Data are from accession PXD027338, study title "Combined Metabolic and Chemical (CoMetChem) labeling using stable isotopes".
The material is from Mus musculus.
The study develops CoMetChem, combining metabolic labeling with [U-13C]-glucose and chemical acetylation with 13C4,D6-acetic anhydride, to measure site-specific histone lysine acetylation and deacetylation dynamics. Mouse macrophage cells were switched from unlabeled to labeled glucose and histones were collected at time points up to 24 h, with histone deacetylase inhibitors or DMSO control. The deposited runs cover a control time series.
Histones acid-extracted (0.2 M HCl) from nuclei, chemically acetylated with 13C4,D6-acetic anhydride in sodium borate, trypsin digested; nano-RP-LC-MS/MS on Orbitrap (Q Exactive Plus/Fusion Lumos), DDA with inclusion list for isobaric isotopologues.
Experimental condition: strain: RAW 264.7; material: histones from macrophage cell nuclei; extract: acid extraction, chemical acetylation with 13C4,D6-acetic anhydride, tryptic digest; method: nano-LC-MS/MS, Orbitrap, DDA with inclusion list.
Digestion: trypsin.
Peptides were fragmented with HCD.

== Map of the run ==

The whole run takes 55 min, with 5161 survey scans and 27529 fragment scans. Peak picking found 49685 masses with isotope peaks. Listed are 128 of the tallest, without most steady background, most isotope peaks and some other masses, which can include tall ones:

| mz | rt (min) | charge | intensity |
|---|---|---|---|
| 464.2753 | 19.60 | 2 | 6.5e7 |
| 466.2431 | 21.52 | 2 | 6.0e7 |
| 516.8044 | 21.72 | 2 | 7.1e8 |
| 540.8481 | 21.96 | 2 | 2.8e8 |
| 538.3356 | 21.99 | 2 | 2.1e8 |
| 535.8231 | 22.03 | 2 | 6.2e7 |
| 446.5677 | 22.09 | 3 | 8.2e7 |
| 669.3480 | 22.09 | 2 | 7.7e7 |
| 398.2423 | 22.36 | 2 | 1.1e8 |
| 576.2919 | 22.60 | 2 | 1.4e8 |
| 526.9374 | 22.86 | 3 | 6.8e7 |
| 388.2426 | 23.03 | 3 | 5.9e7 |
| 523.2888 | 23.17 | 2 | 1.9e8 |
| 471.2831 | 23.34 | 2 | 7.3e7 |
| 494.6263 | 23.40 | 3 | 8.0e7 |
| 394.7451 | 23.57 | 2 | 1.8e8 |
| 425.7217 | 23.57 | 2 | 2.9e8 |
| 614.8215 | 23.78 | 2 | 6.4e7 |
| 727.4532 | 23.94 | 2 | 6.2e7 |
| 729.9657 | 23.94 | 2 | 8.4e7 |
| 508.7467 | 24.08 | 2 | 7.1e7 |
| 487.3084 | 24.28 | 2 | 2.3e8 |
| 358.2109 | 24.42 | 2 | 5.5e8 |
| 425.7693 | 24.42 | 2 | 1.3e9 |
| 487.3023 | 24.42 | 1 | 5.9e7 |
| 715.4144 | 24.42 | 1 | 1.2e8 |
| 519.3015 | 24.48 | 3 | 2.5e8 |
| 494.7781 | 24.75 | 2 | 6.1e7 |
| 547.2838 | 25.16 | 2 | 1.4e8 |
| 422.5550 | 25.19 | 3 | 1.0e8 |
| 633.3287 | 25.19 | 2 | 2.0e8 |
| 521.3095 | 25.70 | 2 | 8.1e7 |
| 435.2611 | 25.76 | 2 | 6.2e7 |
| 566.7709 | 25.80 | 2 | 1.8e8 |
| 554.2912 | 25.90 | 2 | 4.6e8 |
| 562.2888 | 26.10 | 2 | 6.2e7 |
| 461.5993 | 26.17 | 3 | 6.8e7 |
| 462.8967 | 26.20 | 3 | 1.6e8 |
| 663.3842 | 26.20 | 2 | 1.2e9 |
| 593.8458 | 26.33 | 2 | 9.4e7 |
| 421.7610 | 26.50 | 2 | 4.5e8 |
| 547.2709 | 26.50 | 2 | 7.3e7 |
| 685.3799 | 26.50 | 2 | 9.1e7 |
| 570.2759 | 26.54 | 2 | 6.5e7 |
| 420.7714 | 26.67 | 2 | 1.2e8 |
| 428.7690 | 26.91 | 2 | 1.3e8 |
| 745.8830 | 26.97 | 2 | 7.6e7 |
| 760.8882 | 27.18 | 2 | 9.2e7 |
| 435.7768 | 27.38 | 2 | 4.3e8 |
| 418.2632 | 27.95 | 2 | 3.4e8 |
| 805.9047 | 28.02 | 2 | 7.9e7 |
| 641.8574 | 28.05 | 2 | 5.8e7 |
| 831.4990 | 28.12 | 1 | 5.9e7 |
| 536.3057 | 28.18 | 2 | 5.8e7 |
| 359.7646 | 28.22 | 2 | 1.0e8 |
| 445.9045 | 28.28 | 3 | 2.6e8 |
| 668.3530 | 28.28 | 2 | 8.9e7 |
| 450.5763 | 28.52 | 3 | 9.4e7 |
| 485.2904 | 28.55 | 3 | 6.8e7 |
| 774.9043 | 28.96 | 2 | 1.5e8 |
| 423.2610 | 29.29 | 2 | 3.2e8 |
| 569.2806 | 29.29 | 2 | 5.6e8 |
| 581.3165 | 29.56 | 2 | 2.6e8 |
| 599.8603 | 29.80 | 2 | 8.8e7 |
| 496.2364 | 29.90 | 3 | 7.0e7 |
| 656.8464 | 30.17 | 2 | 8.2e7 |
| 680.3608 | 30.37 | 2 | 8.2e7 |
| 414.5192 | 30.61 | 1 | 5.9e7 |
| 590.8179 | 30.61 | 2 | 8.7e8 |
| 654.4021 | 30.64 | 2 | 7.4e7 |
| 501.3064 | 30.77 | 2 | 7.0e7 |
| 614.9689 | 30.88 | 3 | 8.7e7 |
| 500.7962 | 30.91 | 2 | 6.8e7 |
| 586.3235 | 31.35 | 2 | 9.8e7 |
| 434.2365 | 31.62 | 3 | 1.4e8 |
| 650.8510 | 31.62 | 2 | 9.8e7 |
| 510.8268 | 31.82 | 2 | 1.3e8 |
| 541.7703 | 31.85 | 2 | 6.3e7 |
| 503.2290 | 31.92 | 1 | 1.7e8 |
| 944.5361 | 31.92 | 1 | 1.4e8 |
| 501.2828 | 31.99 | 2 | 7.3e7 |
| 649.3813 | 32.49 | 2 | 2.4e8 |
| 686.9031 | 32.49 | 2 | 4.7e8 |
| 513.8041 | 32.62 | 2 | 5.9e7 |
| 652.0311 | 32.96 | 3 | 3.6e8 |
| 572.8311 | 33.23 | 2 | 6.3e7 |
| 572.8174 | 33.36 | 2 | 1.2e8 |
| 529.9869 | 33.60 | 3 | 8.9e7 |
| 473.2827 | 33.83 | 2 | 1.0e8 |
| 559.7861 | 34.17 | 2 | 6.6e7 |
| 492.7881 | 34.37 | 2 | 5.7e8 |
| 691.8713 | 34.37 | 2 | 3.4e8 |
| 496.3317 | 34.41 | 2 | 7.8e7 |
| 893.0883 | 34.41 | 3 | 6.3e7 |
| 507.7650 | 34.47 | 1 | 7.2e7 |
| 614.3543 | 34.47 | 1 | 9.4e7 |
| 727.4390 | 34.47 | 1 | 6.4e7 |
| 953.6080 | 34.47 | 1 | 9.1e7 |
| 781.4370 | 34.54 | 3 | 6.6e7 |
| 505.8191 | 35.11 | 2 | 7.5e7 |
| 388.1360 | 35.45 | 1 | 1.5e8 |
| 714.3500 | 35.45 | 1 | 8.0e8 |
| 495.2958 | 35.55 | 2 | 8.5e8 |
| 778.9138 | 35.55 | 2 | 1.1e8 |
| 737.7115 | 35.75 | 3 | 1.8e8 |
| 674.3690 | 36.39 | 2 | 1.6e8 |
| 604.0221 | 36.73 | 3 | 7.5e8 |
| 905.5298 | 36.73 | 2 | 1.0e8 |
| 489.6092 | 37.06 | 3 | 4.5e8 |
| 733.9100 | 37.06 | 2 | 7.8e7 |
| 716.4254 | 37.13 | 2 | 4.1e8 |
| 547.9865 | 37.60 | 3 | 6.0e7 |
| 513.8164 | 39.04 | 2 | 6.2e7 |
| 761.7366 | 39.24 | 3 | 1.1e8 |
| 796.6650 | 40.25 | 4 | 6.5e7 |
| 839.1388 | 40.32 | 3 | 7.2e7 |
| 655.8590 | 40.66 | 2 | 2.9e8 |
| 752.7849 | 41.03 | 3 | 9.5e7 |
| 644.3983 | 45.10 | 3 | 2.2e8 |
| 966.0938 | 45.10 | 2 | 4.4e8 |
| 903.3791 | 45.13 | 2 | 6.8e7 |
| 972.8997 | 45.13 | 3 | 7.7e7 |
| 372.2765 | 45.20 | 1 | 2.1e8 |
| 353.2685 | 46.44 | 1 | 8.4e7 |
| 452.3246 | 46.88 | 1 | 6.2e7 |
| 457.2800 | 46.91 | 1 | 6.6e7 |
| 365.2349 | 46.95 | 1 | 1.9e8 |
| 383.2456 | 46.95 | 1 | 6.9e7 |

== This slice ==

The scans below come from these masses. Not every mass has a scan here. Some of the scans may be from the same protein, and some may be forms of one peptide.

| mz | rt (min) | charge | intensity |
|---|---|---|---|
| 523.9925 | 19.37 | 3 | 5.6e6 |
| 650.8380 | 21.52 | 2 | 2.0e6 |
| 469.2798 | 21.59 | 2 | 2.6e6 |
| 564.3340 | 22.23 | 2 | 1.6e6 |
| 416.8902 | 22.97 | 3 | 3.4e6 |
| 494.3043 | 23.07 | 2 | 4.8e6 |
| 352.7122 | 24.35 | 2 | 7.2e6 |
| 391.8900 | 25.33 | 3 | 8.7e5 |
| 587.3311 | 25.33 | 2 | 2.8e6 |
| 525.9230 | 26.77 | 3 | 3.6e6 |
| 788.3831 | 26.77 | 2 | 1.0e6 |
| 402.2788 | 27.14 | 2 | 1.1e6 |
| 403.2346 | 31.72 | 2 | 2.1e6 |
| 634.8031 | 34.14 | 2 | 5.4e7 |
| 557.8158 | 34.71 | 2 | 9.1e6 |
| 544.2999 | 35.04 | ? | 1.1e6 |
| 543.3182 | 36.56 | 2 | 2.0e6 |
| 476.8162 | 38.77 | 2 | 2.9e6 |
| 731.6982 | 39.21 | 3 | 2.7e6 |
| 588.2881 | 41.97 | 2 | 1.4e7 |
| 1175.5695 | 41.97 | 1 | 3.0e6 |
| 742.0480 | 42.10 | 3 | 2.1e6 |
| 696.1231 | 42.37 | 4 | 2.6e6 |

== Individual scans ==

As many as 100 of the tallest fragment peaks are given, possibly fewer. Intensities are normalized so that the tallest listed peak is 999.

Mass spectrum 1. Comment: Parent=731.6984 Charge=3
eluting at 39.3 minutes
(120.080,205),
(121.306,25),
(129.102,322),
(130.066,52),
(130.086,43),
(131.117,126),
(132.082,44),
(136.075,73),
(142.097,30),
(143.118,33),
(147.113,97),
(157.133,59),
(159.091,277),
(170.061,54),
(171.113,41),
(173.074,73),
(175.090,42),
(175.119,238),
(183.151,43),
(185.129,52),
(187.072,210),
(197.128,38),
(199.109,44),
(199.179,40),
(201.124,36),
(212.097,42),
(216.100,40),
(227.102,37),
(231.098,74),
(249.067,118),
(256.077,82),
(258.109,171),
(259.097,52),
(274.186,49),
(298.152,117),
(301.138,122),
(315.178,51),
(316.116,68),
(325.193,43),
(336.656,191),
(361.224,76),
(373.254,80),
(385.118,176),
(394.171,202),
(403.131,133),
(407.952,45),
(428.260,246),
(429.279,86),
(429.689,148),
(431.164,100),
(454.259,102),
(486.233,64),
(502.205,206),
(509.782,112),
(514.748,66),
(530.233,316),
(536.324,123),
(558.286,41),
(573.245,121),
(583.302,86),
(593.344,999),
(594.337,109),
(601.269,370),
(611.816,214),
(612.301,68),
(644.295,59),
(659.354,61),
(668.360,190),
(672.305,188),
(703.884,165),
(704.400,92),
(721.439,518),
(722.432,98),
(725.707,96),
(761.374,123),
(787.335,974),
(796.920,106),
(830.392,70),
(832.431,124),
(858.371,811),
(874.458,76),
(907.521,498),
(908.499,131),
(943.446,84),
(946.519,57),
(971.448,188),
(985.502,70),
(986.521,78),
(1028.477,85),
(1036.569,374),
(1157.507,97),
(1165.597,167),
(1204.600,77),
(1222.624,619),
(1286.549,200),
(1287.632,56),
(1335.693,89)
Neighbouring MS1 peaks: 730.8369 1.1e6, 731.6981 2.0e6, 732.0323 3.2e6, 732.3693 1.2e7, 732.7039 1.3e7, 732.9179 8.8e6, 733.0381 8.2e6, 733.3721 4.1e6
Putative IDs:
  M(ox)AT(-h2o)EVAADALGEEWKGYVVR (tentative, 50%)
  M(ox)ATE(-h2o)VAADALGEEWKGYVVR (tentative, 40%)
Source protein: Small ribosomal subunit protein eS6 (Rps6, P62754)
Peak identities, taking the likeliest candidate:
175.119 → y1
274.186 → y2
373.254 → y3
536.324 → y4
593.344 → y5
721.439 → y6
361.224 → y6(2+)
907.521 → y7
454.259 → y7(2+)
1036.569 → y8
1165.597 → y9
583.302 → y9(2+)
1222.624 → y10
611.816 → y10(2+)
1335.693 → y11
668.360 → y11(2+)
703.884 → y12(2+)
761.374 → y13(2+)
796.920 → y14(2+)
832.431 → y15(2+)
431.164 → b4
530.233 → b5
601.269 → b6
672.305 → b7
787.335 → b8
858.371 → b9
971.448 → b10
1028.477 → b11
1157.507 → b12
1286.549 → b13
704.400 → y6-17
509.782 → y8-18(2+)
1204.600 → y10-18
659.354 → y11-18(2+)
143.118 → VA-28 internal
157.133 → AL-28 internal
171.113 → VA internal
185.129 → AL internal
187.072 → AD internal
258.109 → AAD internal
316.116 → GEE internal
136.075 → immonium Y
159.091 → immonium W

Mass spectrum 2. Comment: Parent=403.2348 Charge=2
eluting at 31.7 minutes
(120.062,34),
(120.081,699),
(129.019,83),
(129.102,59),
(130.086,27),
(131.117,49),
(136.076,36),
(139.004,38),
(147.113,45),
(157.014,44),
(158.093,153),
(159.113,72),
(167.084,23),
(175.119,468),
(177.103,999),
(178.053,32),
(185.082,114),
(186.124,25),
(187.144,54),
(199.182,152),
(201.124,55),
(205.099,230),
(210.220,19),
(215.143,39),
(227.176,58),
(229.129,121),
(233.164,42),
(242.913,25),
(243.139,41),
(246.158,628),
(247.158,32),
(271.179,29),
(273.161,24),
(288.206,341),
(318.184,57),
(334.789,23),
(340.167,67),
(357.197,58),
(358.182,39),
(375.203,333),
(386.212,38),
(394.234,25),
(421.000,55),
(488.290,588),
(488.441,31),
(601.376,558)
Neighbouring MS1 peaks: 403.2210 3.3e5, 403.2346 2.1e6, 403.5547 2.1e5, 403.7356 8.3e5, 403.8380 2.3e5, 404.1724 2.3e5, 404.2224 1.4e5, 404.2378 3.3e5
Putative IDs:
  GFLLEAR (confident, 99%)
Source protein: Ferric-chelate reductase 1 (FRRS1, Q8K385)
Peak identities:
175.119 → y1
246.158 → y2
375.203 → y3
488.290 → y4
601.376 → y5
205.099 → b2
318.184 → b3
158.093 → y1-17
229.129 → y2-17
177.103 → a2
394.234 → precursor-18(2+)
199.182 → LL-28 internal
227.176 → LL internal
120.081 → immonium F

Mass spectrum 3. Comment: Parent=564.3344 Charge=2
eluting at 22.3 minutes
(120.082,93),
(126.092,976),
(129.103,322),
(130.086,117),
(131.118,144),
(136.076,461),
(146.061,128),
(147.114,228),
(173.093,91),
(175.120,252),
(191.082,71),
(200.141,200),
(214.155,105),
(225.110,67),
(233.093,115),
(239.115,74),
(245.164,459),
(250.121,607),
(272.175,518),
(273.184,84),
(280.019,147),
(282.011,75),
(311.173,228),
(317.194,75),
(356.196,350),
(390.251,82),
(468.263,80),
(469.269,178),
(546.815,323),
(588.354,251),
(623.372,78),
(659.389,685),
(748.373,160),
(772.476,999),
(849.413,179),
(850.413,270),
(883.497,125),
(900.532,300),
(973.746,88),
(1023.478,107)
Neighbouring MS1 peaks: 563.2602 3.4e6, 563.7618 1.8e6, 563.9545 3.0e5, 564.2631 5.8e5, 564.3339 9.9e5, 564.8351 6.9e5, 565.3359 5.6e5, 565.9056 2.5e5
Putative IDs:
  VQQLERQVK (confident, 98%)
Source protein: EMILIN-1 (Emilin1, Q99K41)
Peak identities:
147.114 → y1
659.389 → y5
772.476 → y6
900.532 → y7
356.196 → b3
129.103 → y1-18
130.086 → y1-17
200.141 → a2

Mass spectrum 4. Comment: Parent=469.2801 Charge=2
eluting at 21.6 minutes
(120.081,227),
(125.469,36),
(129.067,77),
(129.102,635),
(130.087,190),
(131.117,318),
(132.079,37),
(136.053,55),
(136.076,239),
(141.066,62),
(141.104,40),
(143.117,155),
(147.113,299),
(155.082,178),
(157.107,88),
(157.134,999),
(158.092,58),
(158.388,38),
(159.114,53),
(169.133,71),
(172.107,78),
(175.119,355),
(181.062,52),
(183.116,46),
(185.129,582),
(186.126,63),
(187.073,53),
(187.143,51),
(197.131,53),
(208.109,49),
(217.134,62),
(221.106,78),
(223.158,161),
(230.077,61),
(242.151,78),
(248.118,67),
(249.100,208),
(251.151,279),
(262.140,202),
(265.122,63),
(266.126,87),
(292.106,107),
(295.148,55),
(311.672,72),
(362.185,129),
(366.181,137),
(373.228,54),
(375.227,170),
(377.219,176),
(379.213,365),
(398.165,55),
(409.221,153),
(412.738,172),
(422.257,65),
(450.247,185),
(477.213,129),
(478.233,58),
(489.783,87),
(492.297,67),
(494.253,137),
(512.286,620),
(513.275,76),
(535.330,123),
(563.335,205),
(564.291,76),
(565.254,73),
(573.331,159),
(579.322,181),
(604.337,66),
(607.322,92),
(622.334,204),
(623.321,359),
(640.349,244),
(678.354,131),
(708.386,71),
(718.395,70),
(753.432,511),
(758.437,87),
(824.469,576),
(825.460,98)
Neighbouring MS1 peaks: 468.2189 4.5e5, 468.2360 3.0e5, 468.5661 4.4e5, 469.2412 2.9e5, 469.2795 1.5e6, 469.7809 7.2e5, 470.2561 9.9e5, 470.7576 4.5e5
Putative IDs:
  IAIQHLDK (confident, 99%)
Source protein: T-complex protein 1 subunit epsilon (Cct5, P80316)
Peak identities:
147.113 → y1
262.140 → y2
375.227 → y3
512.286 → y4
640.349 → y5
753.432 → y6
377.219 → y6(2+)
824.469 → y7
412.738 → y7(2+)
185.129 → b2
563.335 → b5
129.102 → y1-18
130.087 → y1-17
622.334 → y5-18
623.321 → y5-17
311.672 → y5-18(2+)
157.134 → a2
223.158 → HL-28 internal
242.151 → IQ internal
251.151 → HL internal
266.126 → QH internal
366.181 → HLD internal
379.213 → IQH internal
450.247 → AIQH internal
492.297 → IQHL internal

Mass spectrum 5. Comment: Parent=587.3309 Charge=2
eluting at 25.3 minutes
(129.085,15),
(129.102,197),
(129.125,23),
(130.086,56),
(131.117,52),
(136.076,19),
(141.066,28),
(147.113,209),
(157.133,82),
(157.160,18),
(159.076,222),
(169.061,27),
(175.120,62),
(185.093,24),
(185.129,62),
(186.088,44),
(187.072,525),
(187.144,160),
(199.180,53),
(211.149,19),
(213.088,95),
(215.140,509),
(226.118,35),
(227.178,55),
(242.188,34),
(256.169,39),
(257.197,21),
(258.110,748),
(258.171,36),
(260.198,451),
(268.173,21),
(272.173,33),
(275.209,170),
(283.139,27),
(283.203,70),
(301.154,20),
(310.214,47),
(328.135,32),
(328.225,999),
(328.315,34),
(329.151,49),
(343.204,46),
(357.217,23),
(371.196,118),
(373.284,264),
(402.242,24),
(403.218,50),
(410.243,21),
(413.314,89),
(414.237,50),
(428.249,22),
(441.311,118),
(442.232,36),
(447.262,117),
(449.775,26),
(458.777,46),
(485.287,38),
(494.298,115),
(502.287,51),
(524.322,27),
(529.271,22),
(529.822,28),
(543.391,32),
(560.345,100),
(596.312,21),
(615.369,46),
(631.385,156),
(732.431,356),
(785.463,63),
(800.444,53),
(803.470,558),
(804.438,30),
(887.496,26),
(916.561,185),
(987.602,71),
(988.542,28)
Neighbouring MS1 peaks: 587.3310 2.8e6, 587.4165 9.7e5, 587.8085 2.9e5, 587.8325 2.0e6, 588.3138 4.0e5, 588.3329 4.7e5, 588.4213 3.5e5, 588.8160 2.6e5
Putative IDs:
  DAALATALGDKK (confident, 99%)
Source protein: Lamin-B1 (Lmnb1, P14733)
Peak identities:
147.113 → y1
275.209 → y2
447.262 → y4
560.345 → y5
631.385 → y6
732.431 → y7
803.470 → y8
402.242 → y8(2+)
916.561 → y9
458.777 → y9(2+)
987.602 → y10
494.298 → y10(2+)
529.822 → y11(2+)
187.072 → b2
258.110 → b3
371.196 → b4
442.232 → b5
129.102 → y1-18
130.086 → y1-17
785.463 → y8-18
449.775 → y9-18(2+)
485.287 → y10-18(2+)
169.061 → b2-18
596.312 → b7-18
159.076 → a2
414.237 → a5
157.133 → AL-28 internal
185.129 → AL internal
256.169 → AAL internal
301.154 → GDK internal
357.217 → ALAT internal

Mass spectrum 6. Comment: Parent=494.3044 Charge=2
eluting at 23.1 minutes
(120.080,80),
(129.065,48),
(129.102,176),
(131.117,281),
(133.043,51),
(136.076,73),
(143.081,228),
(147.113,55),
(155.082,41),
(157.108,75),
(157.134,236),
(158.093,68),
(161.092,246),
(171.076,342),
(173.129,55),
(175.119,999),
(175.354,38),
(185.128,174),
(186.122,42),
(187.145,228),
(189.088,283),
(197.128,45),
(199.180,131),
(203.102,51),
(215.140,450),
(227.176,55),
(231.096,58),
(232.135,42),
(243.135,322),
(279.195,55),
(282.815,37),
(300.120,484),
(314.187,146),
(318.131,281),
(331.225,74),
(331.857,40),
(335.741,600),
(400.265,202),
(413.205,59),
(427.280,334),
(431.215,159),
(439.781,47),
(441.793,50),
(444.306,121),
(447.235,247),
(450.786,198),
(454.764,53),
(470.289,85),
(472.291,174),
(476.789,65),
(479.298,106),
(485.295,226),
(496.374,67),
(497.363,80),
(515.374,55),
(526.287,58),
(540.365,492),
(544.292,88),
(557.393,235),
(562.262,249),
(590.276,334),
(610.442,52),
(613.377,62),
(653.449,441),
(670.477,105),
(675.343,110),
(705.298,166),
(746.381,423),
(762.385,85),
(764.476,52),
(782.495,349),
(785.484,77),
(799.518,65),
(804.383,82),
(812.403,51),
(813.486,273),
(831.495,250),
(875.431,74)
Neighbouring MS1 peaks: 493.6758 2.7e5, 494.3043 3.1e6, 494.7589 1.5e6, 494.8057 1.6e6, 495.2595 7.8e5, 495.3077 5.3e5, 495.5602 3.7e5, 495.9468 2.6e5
Putative IDs:
  MWLLLRR (fairly confident, 95%)
Source protein: Twinkle mtDNA helicase (Twnk, Q8CIW5)
Peak identities:
175.119 → y1
331.225 → y2
444.306 → y3
557.393 → y4
279.195 → y4(2+)
670.477 → y5
335.741 → y5(2+)
318.131 → b2
431.215 → b3
544.292 → b4
813.486 → b6
157.108 → y1-18
158.093 → y1-17
427.280 → y3-17
540.365 → y4-17
653.449 → y5-17
300.120 → b2-18
413.205 → b3-18
526.287 → b4-18
485.295 → precursor-18(2+)

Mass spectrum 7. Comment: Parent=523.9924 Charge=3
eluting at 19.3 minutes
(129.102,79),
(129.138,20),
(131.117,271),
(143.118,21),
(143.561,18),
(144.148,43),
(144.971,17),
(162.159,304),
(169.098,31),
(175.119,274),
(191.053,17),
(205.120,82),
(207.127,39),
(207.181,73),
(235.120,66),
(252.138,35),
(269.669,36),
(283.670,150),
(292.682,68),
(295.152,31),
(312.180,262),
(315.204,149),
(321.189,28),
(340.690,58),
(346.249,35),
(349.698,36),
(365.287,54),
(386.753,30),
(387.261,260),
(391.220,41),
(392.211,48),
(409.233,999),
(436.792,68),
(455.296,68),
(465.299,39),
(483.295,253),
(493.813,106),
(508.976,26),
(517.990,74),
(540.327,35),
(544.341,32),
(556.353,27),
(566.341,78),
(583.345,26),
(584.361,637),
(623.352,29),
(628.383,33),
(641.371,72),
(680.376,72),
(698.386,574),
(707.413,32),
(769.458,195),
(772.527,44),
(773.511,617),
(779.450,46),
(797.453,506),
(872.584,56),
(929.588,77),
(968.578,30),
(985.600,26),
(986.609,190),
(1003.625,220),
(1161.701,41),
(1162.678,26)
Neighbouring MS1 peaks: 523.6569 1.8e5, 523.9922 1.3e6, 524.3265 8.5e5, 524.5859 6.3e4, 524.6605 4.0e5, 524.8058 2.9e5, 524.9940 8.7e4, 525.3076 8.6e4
Putative IDs: none found

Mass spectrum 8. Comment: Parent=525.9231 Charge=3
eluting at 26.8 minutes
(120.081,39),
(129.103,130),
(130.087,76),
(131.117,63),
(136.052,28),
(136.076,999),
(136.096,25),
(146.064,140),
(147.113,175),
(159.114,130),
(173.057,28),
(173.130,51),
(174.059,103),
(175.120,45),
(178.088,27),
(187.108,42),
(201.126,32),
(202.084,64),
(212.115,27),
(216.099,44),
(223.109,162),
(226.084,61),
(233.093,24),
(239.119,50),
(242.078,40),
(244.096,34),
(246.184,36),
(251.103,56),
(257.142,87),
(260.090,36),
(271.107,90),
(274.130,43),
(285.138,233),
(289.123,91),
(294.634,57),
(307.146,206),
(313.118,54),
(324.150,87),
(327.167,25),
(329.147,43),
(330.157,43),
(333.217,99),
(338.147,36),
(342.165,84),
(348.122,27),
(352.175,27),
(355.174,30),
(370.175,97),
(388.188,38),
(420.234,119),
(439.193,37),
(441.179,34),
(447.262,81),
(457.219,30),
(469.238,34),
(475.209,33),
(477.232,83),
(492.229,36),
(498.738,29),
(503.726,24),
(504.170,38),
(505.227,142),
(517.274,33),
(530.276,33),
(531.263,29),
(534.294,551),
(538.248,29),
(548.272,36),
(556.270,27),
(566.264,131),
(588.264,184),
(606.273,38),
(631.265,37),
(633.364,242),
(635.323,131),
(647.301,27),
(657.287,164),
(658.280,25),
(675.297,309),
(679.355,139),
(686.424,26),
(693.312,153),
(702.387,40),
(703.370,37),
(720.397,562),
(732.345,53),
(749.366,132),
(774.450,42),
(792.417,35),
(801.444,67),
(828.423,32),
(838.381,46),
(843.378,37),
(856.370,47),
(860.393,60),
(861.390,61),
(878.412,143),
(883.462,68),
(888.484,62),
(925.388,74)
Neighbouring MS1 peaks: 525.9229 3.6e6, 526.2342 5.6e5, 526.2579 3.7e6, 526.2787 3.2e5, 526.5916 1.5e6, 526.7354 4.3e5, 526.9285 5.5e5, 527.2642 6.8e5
Putative IDs:
  HFGYTSYSVSNSVK (confident, 99%)
Source protein: Cathepsin B (Ctsb, P10605)
Peak identities:
147.113 → y1
246.184 → y2
333.217 → y3
447.262 → y4
534.294 → y5
633.364 → y6
720.397 → y7
883.462 → y8
285.138 → b2
505.227 → b4
606.273 → b5
693.312 → b6
856.370 → b7
129.103 → y1-18
130.087 → y1-17
702.387 → y7-18
703.370 → y7-17
324.150 → b3-18
588.264 → b5-18
294.634 → b5-18(2+)
675.297 → b6-18
925.388 → b8-18
657.287 → b12-17(2+)
257.142 → a2
477.232 → a4
159.114 → SV-28 internal
187.108 → SV internal
202.084 → SN internal
223.109 → SY-28 internal
233.093 → SY-18 internal
251.103 → SY internal
388.188 → SVSN internal
120.081 → immonium F
136.076 → immonium Y

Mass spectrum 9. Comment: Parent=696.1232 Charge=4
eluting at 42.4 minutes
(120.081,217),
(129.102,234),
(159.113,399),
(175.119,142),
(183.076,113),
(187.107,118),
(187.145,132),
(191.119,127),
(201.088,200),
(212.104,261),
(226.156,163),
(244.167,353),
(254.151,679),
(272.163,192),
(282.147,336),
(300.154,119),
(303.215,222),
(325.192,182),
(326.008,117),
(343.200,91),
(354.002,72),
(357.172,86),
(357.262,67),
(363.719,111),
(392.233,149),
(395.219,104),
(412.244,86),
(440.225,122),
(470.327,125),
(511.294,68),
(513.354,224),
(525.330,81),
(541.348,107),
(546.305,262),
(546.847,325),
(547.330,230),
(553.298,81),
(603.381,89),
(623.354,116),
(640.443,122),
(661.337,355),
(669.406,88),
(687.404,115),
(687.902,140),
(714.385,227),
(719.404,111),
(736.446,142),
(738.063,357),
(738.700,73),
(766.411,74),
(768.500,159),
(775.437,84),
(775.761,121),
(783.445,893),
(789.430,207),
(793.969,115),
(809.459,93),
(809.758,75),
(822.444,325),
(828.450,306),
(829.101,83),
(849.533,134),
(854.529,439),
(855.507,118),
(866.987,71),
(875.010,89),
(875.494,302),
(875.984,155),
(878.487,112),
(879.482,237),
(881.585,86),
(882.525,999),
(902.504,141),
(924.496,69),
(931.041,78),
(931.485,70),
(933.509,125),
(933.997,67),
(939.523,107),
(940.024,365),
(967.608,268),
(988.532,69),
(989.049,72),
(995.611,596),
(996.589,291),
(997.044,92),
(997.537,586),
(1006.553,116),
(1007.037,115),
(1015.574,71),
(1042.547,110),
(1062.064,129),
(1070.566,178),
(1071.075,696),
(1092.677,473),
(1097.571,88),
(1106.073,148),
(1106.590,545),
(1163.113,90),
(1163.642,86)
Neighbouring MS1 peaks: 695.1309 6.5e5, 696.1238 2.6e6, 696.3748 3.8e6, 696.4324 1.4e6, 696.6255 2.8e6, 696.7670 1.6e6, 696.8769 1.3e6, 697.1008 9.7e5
Putative IDs:
  (ac)-ASVGTLAFDEYGRPFLIIKDQDRK (confident, 99%)
Source protein: T-complex protein 1 subunit epsilon (Cct5, P80316)
Peak identities:
303.215 → y2
546.305 → y4
661.337 → y5
395.219 → y6(2+)
902.504 → y7
1015.574 → y8
875.010 → y14(2+)
939.523 → y15(2+)
1070.566 → y17(2+)
1106.073 → y18(2+)
775.437 → y19(3+)
201.088 → b2
300.154 → b3
357.172 → b4
789.430 → b8
997.044 → b18(2+)
129.102 → y1-18
988.532 → y16-17(2+)
1062.064 → y17-17(2+)
1097.571 → y18-17(2+)
183.076 → b2-18
282.147 → b3-18
553.298 → b6-18
931.485 → b17-18(2+)
272.163 → a3
120.081 → immonium F

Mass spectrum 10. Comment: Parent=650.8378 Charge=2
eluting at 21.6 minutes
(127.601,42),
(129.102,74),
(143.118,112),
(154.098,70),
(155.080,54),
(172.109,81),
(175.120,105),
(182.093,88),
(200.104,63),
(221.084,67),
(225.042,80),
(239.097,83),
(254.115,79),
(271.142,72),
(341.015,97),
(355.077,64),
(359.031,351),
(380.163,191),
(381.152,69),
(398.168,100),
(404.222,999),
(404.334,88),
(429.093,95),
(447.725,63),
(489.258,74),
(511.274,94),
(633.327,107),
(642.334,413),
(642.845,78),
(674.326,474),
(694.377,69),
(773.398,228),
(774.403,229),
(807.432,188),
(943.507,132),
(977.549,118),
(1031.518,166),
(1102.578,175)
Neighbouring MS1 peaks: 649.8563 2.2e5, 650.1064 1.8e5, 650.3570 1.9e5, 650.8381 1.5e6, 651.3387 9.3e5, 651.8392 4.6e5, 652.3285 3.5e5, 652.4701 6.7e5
Putative IDs:
  QAASGLVGQENAR (confident, 99%)
Source protein: RuvB-like 1 (Ruvbl1, P60122)
Peak identities:
175.120 → y1
674.326 → y6
773.398 → y7
943.507 → y9
200.104 → b2
271.142 → b3
182.093 → b2-18
254.115 → b3-17
398.168 → b5-17
172.109 → a2
642.334 → precursor-17(2+)
774.403 → y7 iso1

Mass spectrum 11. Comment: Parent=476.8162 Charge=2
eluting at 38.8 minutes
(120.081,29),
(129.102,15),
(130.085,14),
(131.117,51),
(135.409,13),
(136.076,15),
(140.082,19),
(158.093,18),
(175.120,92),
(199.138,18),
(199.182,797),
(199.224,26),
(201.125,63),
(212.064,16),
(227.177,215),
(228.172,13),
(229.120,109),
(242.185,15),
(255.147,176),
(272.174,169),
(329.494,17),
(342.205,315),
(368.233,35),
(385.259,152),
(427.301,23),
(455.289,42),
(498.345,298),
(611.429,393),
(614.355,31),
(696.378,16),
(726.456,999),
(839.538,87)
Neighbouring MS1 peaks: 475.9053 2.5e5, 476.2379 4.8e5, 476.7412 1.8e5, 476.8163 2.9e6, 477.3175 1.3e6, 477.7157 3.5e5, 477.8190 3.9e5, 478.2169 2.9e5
Putative IDs:
  IIDLIIPR (confident, 99%)
Source protein: Delta-1-pyrroline-5-carboxylate synthase (Aldh18a1, Q9Z110)
Peak identities:
175.120 → y1
272.174 → y2
385.259 → y3
498.345 → y4
611.429 → y5
726.456 → y6
839.538 → y7
227.177 → b2
342.205 → b3
455.289 → b4
158.093 → y1-17
255.147 → y2-17
368.233 → y3-17
199.182 → a2
201.125 → ID-28 internal
229.120 → ID internal

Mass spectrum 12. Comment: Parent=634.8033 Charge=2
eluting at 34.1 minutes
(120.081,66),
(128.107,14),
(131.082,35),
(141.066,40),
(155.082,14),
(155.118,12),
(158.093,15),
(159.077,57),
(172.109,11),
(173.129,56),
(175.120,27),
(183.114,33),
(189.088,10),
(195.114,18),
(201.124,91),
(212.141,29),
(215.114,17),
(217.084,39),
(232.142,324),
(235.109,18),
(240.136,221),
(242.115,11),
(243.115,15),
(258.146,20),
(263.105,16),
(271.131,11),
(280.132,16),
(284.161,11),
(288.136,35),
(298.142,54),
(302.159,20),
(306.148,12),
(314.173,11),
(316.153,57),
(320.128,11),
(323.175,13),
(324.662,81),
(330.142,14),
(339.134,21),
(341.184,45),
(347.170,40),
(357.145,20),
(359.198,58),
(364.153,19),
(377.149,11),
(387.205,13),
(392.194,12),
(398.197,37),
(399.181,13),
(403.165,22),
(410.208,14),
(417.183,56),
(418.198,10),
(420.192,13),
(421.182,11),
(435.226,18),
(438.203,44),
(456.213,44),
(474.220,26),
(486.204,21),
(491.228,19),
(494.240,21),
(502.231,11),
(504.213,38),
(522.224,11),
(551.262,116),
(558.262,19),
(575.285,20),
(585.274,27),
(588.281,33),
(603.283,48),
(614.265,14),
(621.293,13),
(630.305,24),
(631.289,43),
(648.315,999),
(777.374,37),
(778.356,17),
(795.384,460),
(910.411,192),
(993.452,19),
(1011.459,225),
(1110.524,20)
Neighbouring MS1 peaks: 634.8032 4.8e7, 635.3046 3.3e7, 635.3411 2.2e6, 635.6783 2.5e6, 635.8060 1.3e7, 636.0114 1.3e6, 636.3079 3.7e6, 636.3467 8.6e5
Putative IDs:
  GTVTDFPGFDGR (confident, 99%)
Source protein: Annexin A5 (Anxa5, P48036)
Peak identities:
175.120 → y1
232.142 → y2
347.170 → y3
494.240 → y4
551.262 → y5
648.315 → y6
324.662 → y6(2+)
795.384 → y7
398.197 → y7(2+)
910.411 → y8
1011.459 → y9
1110.524 → y10
159.077 → b2
258.146 → b3
359.198 → b4
474.220 → b5
621.293 → b6
158.093 → y1-17
215.114 → y2-17
330.142 → y3-17
630.305 → y6-18
631.289 → y6-17
777.374 → y7-18
778.356 → y7-17
993.452 → y9-18
141.066 → b2-18
240.136 → b3-18
341.184 → b4-18
456.213 → b5-18
603.283 → b6-18
131.082 → a2
155.082 → PG internal
173.129 → TV-28 internal
183.114 → TV-18 internal
189.088 → TD-28 internal
201.124 → TV internal
217.084 → TD internal
235.109 → DF-28 internal
263.105 → DF internal
298.142 → VTD-18 internal
316.153 → VTD internal
320.128 → GFD internal
364.153 → TDF internal
377.149 → GFDG internal
417.183 → DFPG internal
120.081 → immonium F

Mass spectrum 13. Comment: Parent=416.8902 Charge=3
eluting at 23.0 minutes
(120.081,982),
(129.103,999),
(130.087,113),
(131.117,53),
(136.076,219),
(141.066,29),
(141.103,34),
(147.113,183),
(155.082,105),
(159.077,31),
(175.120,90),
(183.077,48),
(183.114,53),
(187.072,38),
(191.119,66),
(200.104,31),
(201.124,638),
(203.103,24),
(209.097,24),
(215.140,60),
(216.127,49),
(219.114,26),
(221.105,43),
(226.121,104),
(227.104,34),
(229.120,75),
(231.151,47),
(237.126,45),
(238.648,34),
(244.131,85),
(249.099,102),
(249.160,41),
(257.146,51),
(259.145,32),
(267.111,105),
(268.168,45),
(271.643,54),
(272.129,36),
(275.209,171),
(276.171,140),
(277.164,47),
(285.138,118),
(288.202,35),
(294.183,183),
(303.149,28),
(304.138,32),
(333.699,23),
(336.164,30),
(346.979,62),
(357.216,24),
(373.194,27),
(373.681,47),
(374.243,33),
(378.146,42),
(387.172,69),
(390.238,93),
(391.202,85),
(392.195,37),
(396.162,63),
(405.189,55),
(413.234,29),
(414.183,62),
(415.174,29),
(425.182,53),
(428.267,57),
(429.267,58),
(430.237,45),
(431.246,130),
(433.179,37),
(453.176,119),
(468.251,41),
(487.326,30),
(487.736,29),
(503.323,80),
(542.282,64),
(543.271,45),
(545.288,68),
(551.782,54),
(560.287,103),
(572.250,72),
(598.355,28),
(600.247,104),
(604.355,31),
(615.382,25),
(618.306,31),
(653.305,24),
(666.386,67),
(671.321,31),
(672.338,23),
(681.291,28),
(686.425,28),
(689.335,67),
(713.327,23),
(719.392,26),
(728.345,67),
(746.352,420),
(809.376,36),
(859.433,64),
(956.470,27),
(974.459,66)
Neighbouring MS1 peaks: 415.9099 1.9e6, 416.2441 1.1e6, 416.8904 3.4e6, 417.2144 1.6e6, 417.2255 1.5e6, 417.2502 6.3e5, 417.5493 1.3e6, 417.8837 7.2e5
Putative IDs:
  EAIEGT(-h2o)YIDKK (doubtful, 20%)
  EAIE(-h2o)GTYIDKK (doubtful, 15%)
Source protein: Small ribosomal subunit protein uS17 (Rps11, P62281), if the peptide is right
Peak identities, taking the likeliest candidate:
147.113 → y1
275.209 → y2
390.238 → y3
503.323 → y4
666.386 → y5
333.699 → y5(2+)
468.251 → y8(2+)
746.352 → b7
859.433 → b8
974.459 → b9
551.782 → b10(2+)
129.103 → y1-18
130.087 → y1-17
183.077 → b2-18
728.345 → b7-18
543.271 → b10-17(2+)
136.076 → immonium Y

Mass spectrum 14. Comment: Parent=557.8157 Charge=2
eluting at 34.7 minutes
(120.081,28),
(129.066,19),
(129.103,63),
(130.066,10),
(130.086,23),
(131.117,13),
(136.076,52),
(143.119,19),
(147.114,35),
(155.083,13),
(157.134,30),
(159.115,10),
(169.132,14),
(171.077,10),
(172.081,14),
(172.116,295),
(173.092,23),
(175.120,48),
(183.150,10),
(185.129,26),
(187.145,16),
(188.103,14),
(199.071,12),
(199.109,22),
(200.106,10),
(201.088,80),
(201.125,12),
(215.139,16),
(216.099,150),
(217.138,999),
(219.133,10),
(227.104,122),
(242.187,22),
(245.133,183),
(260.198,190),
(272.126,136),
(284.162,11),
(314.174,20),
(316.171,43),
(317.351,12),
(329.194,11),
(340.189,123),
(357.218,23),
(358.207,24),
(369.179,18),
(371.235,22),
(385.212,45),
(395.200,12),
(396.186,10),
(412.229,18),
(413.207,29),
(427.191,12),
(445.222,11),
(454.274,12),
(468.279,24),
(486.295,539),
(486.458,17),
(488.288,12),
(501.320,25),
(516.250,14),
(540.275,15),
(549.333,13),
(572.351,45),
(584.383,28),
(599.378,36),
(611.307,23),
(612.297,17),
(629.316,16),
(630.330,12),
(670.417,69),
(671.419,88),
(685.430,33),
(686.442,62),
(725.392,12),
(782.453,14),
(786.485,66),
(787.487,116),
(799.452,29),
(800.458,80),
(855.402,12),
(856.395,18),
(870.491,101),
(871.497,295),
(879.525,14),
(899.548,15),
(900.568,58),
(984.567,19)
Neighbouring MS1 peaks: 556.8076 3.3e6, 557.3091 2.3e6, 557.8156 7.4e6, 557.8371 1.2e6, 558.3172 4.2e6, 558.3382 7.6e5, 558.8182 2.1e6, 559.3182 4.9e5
Putative IDs:
  MIAEAIPELK (confident, 99%)
Source protein: Malate dehydrogenase, mitochondrial (Mdh2, P08249)
Peak identities:
147.114 → y1
260.198 → y2
486.295 → y4
599.378 → y5
670.417 → y6
870.491 → y8
245.133 → b2
316.171 → b3
516.250 → b5
129.103 → y1-18
130.086 → y1-17
242.187 → y2-18
371.235 → y3-18
468.279 → y4-18
217.138 → a2
157.134 → IA-28 internal
173.092 → AE-28 internal
185.129 → IA internal
199.109 → PE-28 internal
201.088 → AE internal
227.104 → PE internal
272.126 → AEA internal
314.174 → IAE internal
340.189 → IPE internal
385.212 → IAEA internal

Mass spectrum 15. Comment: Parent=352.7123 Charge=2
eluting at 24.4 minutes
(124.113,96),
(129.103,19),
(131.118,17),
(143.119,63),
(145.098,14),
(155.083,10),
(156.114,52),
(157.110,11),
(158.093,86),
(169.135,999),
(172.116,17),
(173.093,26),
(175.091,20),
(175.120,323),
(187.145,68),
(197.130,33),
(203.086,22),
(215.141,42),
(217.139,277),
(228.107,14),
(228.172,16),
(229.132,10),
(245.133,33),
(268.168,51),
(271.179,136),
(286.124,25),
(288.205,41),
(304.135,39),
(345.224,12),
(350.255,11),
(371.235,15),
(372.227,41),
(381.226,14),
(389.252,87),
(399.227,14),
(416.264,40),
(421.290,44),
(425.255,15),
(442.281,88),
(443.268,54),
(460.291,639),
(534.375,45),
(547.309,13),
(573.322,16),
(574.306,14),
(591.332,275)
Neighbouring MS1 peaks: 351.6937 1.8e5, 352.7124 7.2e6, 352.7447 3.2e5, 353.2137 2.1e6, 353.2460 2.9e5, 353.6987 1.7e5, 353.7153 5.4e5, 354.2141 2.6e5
Putative IDs:
  LMGAGKK (leaning, 75%)
Source protein: Small acidic protein (Smap, Q9R0P4), if the peptide is right
Peak identities:
460.291 → y5
591.332 → y6
245.133 → b2
129.103 → y1-18
443.268 → y5-17
574.306 → y6-17
217.139 → a2

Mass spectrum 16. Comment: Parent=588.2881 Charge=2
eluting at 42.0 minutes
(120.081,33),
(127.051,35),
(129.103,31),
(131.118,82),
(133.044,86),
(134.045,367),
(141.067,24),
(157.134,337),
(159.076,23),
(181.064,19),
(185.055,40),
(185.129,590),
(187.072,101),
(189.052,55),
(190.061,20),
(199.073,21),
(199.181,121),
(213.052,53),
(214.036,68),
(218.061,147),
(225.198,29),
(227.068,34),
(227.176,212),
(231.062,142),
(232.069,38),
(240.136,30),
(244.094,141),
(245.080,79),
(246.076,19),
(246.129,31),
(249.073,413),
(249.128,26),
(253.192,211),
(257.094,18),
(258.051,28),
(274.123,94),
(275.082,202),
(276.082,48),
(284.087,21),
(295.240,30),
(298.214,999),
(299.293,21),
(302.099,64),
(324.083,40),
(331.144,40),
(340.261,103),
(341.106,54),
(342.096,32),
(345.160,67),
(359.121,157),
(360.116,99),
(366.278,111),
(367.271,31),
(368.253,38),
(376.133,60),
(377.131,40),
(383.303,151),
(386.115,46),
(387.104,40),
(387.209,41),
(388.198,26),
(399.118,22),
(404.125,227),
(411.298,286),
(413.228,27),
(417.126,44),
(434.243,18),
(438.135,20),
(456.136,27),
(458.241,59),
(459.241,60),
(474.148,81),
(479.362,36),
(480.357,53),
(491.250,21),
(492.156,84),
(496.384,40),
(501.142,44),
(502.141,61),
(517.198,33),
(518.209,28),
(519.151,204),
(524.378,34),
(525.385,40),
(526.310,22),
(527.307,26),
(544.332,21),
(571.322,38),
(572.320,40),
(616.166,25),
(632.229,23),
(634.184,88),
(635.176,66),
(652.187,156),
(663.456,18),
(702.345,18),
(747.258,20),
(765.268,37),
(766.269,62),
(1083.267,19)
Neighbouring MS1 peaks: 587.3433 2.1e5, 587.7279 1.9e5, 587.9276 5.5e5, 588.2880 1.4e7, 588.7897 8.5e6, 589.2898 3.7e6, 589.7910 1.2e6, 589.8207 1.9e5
Putative IDs:
  ALLLLC(cam)GGEDD (confident, 99%)
Source protein: Annexin A5 (Anxa5, P48036)
Peak identities:
134.045 → y1
249.073 → y2
492.156 → y5
652.187 → y6
765.268 → y7
185.129 → b2
298.214 → b3
411.298 → b4
524.378 → b5
231.062 → y2-18
417.126 → y4-18
474.148 → y5-18
634.184 → y6-18
747.258 → y7-18
157.134 → a2
383.303 → a4
496.384 → a5
159.076 → GE-28 internal
187.072 → GE internal
199.181 → LL-28 internal
218.061 → C(cam)G internal
227.068 → ED-18 internal
227.176 → LL internal
244.094 → GGE internal
245.080 → ED internal
246.129 → LC(cam)-28 internal
274.123 → LC(cam) internal
275.082 → C(cam)GG internal
284.087 → GED-18 internal
302.099 → GED internal
331.144 → LC(cam)G internal
340.261 → LLL internal
359.121 → GGED internal
387.209 → LLC(cam) internal
404.125 → C(cam)GGE internal
133.044 → immonium C(cam)

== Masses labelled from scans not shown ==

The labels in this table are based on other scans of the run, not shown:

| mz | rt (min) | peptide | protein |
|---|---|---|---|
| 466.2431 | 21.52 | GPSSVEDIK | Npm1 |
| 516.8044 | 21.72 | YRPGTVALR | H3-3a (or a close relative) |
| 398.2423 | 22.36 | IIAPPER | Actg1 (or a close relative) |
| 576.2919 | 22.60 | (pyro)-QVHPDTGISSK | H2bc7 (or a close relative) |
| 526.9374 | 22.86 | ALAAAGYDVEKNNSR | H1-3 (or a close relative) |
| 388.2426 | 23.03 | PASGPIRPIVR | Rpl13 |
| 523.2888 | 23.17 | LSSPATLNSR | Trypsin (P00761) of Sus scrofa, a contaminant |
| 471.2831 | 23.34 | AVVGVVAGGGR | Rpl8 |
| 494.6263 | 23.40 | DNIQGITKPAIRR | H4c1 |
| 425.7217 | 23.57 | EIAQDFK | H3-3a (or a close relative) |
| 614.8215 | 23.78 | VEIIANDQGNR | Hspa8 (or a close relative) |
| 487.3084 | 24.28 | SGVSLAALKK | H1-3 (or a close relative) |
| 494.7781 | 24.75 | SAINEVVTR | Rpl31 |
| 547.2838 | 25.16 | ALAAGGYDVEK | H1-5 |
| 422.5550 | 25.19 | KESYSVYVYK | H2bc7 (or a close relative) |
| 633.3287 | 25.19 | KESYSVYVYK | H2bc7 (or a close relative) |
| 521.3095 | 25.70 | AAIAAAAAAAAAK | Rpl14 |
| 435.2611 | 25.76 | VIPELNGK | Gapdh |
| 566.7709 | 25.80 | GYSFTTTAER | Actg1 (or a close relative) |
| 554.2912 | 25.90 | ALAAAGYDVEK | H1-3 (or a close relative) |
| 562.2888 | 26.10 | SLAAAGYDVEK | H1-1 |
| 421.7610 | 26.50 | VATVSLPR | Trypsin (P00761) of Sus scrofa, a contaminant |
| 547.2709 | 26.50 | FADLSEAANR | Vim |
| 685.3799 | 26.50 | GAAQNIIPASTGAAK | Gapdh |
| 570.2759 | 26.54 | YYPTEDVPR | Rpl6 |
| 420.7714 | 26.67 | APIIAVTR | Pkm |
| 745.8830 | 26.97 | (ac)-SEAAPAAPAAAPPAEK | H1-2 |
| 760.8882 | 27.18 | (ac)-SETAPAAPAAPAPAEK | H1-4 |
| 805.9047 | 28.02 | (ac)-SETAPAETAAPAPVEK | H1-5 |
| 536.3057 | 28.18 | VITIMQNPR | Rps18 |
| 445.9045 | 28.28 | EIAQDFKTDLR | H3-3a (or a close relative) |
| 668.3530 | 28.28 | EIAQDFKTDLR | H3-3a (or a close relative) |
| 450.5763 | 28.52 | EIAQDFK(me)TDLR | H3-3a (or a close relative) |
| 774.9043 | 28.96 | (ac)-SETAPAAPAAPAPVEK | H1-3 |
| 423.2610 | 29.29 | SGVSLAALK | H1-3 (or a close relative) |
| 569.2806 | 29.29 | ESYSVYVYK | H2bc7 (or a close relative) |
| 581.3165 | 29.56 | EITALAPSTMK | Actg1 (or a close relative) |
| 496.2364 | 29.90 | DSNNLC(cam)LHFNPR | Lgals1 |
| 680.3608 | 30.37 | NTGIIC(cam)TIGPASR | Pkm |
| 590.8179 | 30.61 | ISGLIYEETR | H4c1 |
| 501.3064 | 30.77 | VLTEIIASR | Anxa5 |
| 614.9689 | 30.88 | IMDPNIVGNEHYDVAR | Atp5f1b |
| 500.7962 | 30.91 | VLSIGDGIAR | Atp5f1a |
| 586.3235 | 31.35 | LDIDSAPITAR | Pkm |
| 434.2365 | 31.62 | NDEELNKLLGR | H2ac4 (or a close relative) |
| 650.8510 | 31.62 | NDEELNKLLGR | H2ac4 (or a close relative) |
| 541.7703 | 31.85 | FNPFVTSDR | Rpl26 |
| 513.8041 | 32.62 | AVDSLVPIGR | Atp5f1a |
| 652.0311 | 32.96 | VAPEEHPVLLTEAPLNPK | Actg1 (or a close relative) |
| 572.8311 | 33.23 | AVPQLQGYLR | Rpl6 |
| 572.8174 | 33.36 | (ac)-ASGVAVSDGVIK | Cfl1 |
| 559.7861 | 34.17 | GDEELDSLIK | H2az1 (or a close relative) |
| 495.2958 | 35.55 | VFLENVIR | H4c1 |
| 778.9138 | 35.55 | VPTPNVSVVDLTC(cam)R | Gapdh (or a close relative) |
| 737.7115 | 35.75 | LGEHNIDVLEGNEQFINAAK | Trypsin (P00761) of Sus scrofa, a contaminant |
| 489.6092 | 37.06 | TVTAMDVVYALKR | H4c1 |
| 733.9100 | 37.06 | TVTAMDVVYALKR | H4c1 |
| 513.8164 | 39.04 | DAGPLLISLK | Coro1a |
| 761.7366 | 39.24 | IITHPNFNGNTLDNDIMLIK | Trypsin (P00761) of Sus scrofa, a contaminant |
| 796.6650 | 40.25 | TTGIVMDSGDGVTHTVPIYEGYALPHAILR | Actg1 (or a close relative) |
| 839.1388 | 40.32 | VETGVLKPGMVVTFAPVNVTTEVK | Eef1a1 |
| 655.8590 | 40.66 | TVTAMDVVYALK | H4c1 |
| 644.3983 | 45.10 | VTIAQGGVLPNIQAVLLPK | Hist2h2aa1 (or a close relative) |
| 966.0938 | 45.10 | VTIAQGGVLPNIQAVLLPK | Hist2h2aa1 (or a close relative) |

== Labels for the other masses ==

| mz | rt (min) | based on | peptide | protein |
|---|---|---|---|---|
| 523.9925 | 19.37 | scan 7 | no label | - |
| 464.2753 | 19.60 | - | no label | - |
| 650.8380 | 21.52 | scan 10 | QAASGLVGQENAR | Ruvbl1 |
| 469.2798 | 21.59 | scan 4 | IAIQHLDK | Cct5 |
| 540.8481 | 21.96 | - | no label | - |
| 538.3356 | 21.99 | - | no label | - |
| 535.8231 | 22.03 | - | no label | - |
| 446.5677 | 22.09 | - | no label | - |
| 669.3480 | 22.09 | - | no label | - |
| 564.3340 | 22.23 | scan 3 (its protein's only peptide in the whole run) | VQQLERQVK | Emilin1 (rests on one peptide) |
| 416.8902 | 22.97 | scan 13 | EAIEGT(-h2o)YIDKK (only a guess) | Rps11, if the peptide is right |
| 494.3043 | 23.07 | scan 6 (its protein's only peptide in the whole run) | MWLLLRR | Twnk (rests on one peptide) |
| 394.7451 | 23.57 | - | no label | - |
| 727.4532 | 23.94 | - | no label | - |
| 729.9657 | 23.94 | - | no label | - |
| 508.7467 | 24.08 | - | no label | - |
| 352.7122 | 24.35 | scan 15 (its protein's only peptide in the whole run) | LMGAGKK (uncertain) | Smap, if the peptide is right (rests on one peptide) |
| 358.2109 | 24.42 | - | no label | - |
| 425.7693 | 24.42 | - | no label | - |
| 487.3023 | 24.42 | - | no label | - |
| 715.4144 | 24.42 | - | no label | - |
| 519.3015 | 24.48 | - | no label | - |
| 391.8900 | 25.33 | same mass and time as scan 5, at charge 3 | DAALATALGDKK | Lmnb1 |
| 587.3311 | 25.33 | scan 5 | DAALATALGDKK | Lmnb1 |
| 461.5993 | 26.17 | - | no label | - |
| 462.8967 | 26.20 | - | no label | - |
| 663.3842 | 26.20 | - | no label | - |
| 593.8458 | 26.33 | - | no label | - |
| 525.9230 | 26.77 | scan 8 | HFGYTSYSVSNSVK | Ctsb |
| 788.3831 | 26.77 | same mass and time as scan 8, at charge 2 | HFGYTSYSVSNSVK | Ctsb |
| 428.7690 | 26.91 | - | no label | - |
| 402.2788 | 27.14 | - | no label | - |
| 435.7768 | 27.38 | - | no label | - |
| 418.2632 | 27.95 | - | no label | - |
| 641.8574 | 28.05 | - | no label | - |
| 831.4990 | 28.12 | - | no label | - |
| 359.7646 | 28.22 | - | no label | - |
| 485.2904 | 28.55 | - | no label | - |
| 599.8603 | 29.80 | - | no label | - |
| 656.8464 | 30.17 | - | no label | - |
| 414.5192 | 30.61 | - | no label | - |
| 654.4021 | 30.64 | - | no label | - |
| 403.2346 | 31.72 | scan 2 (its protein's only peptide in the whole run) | GFLLEAR | FRRS1 (rests on one peptide) |
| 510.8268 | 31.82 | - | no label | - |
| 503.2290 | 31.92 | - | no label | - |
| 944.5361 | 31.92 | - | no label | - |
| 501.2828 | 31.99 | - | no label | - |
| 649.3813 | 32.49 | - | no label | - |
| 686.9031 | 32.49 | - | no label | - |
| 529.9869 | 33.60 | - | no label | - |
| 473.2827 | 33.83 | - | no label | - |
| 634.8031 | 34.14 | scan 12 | GTVTDFPGFDGR | Anxa5 |
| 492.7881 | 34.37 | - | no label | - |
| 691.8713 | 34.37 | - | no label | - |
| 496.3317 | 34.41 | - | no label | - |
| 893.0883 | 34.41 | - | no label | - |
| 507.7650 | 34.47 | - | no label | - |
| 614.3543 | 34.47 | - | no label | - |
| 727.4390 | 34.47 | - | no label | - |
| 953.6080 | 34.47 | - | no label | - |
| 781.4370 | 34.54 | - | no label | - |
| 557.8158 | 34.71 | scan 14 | MIAEAIPELK | Mdh2 |
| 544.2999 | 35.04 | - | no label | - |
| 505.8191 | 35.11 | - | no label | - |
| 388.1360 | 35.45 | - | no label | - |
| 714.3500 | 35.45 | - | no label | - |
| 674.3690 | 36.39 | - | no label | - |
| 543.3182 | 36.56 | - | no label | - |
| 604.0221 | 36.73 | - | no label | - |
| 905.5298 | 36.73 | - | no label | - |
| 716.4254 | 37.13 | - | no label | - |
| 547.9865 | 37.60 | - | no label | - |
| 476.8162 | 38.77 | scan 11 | IIDLIIPR | Aldh18a1 |
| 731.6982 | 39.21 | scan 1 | M(ox)AT(-h2o)EVAADALGEEWKGYVVR (site uncertain) | Rps6 |
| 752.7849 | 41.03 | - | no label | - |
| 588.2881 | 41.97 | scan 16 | ALLLLC(cam)GGEDD | Anxa5 |
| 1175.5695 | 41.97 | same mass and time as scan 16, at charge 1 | ALLLLC(cam)GGEDD | Anxa5 |
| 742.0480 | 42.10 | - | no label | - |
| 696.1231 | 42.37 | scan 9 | (ac)-ASVGTLAFDEYGRPFLIIKDQDRK | Cct5 |
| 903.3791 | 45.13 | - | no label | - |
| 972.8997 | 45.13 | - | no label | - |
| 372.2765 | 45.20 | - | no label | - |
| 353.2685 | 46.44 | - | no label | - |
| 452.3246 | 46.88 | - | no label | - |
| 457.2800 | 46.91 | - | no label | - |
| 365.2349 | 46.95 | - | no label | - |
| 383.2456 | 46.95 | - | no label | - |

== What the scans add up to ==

- Scans 4 and 9: 2 peptides of T-complex protein 1 subunit epsilon (Cct5, P80316). These scans cover residues 2-25 and 143-150 of its 541 residues.
- Scans 12 and 16: 2 peptides of Annexin A5 (Anxa5, P48036). These scans cover residues 5-16 and 309-319 of its 319 residues.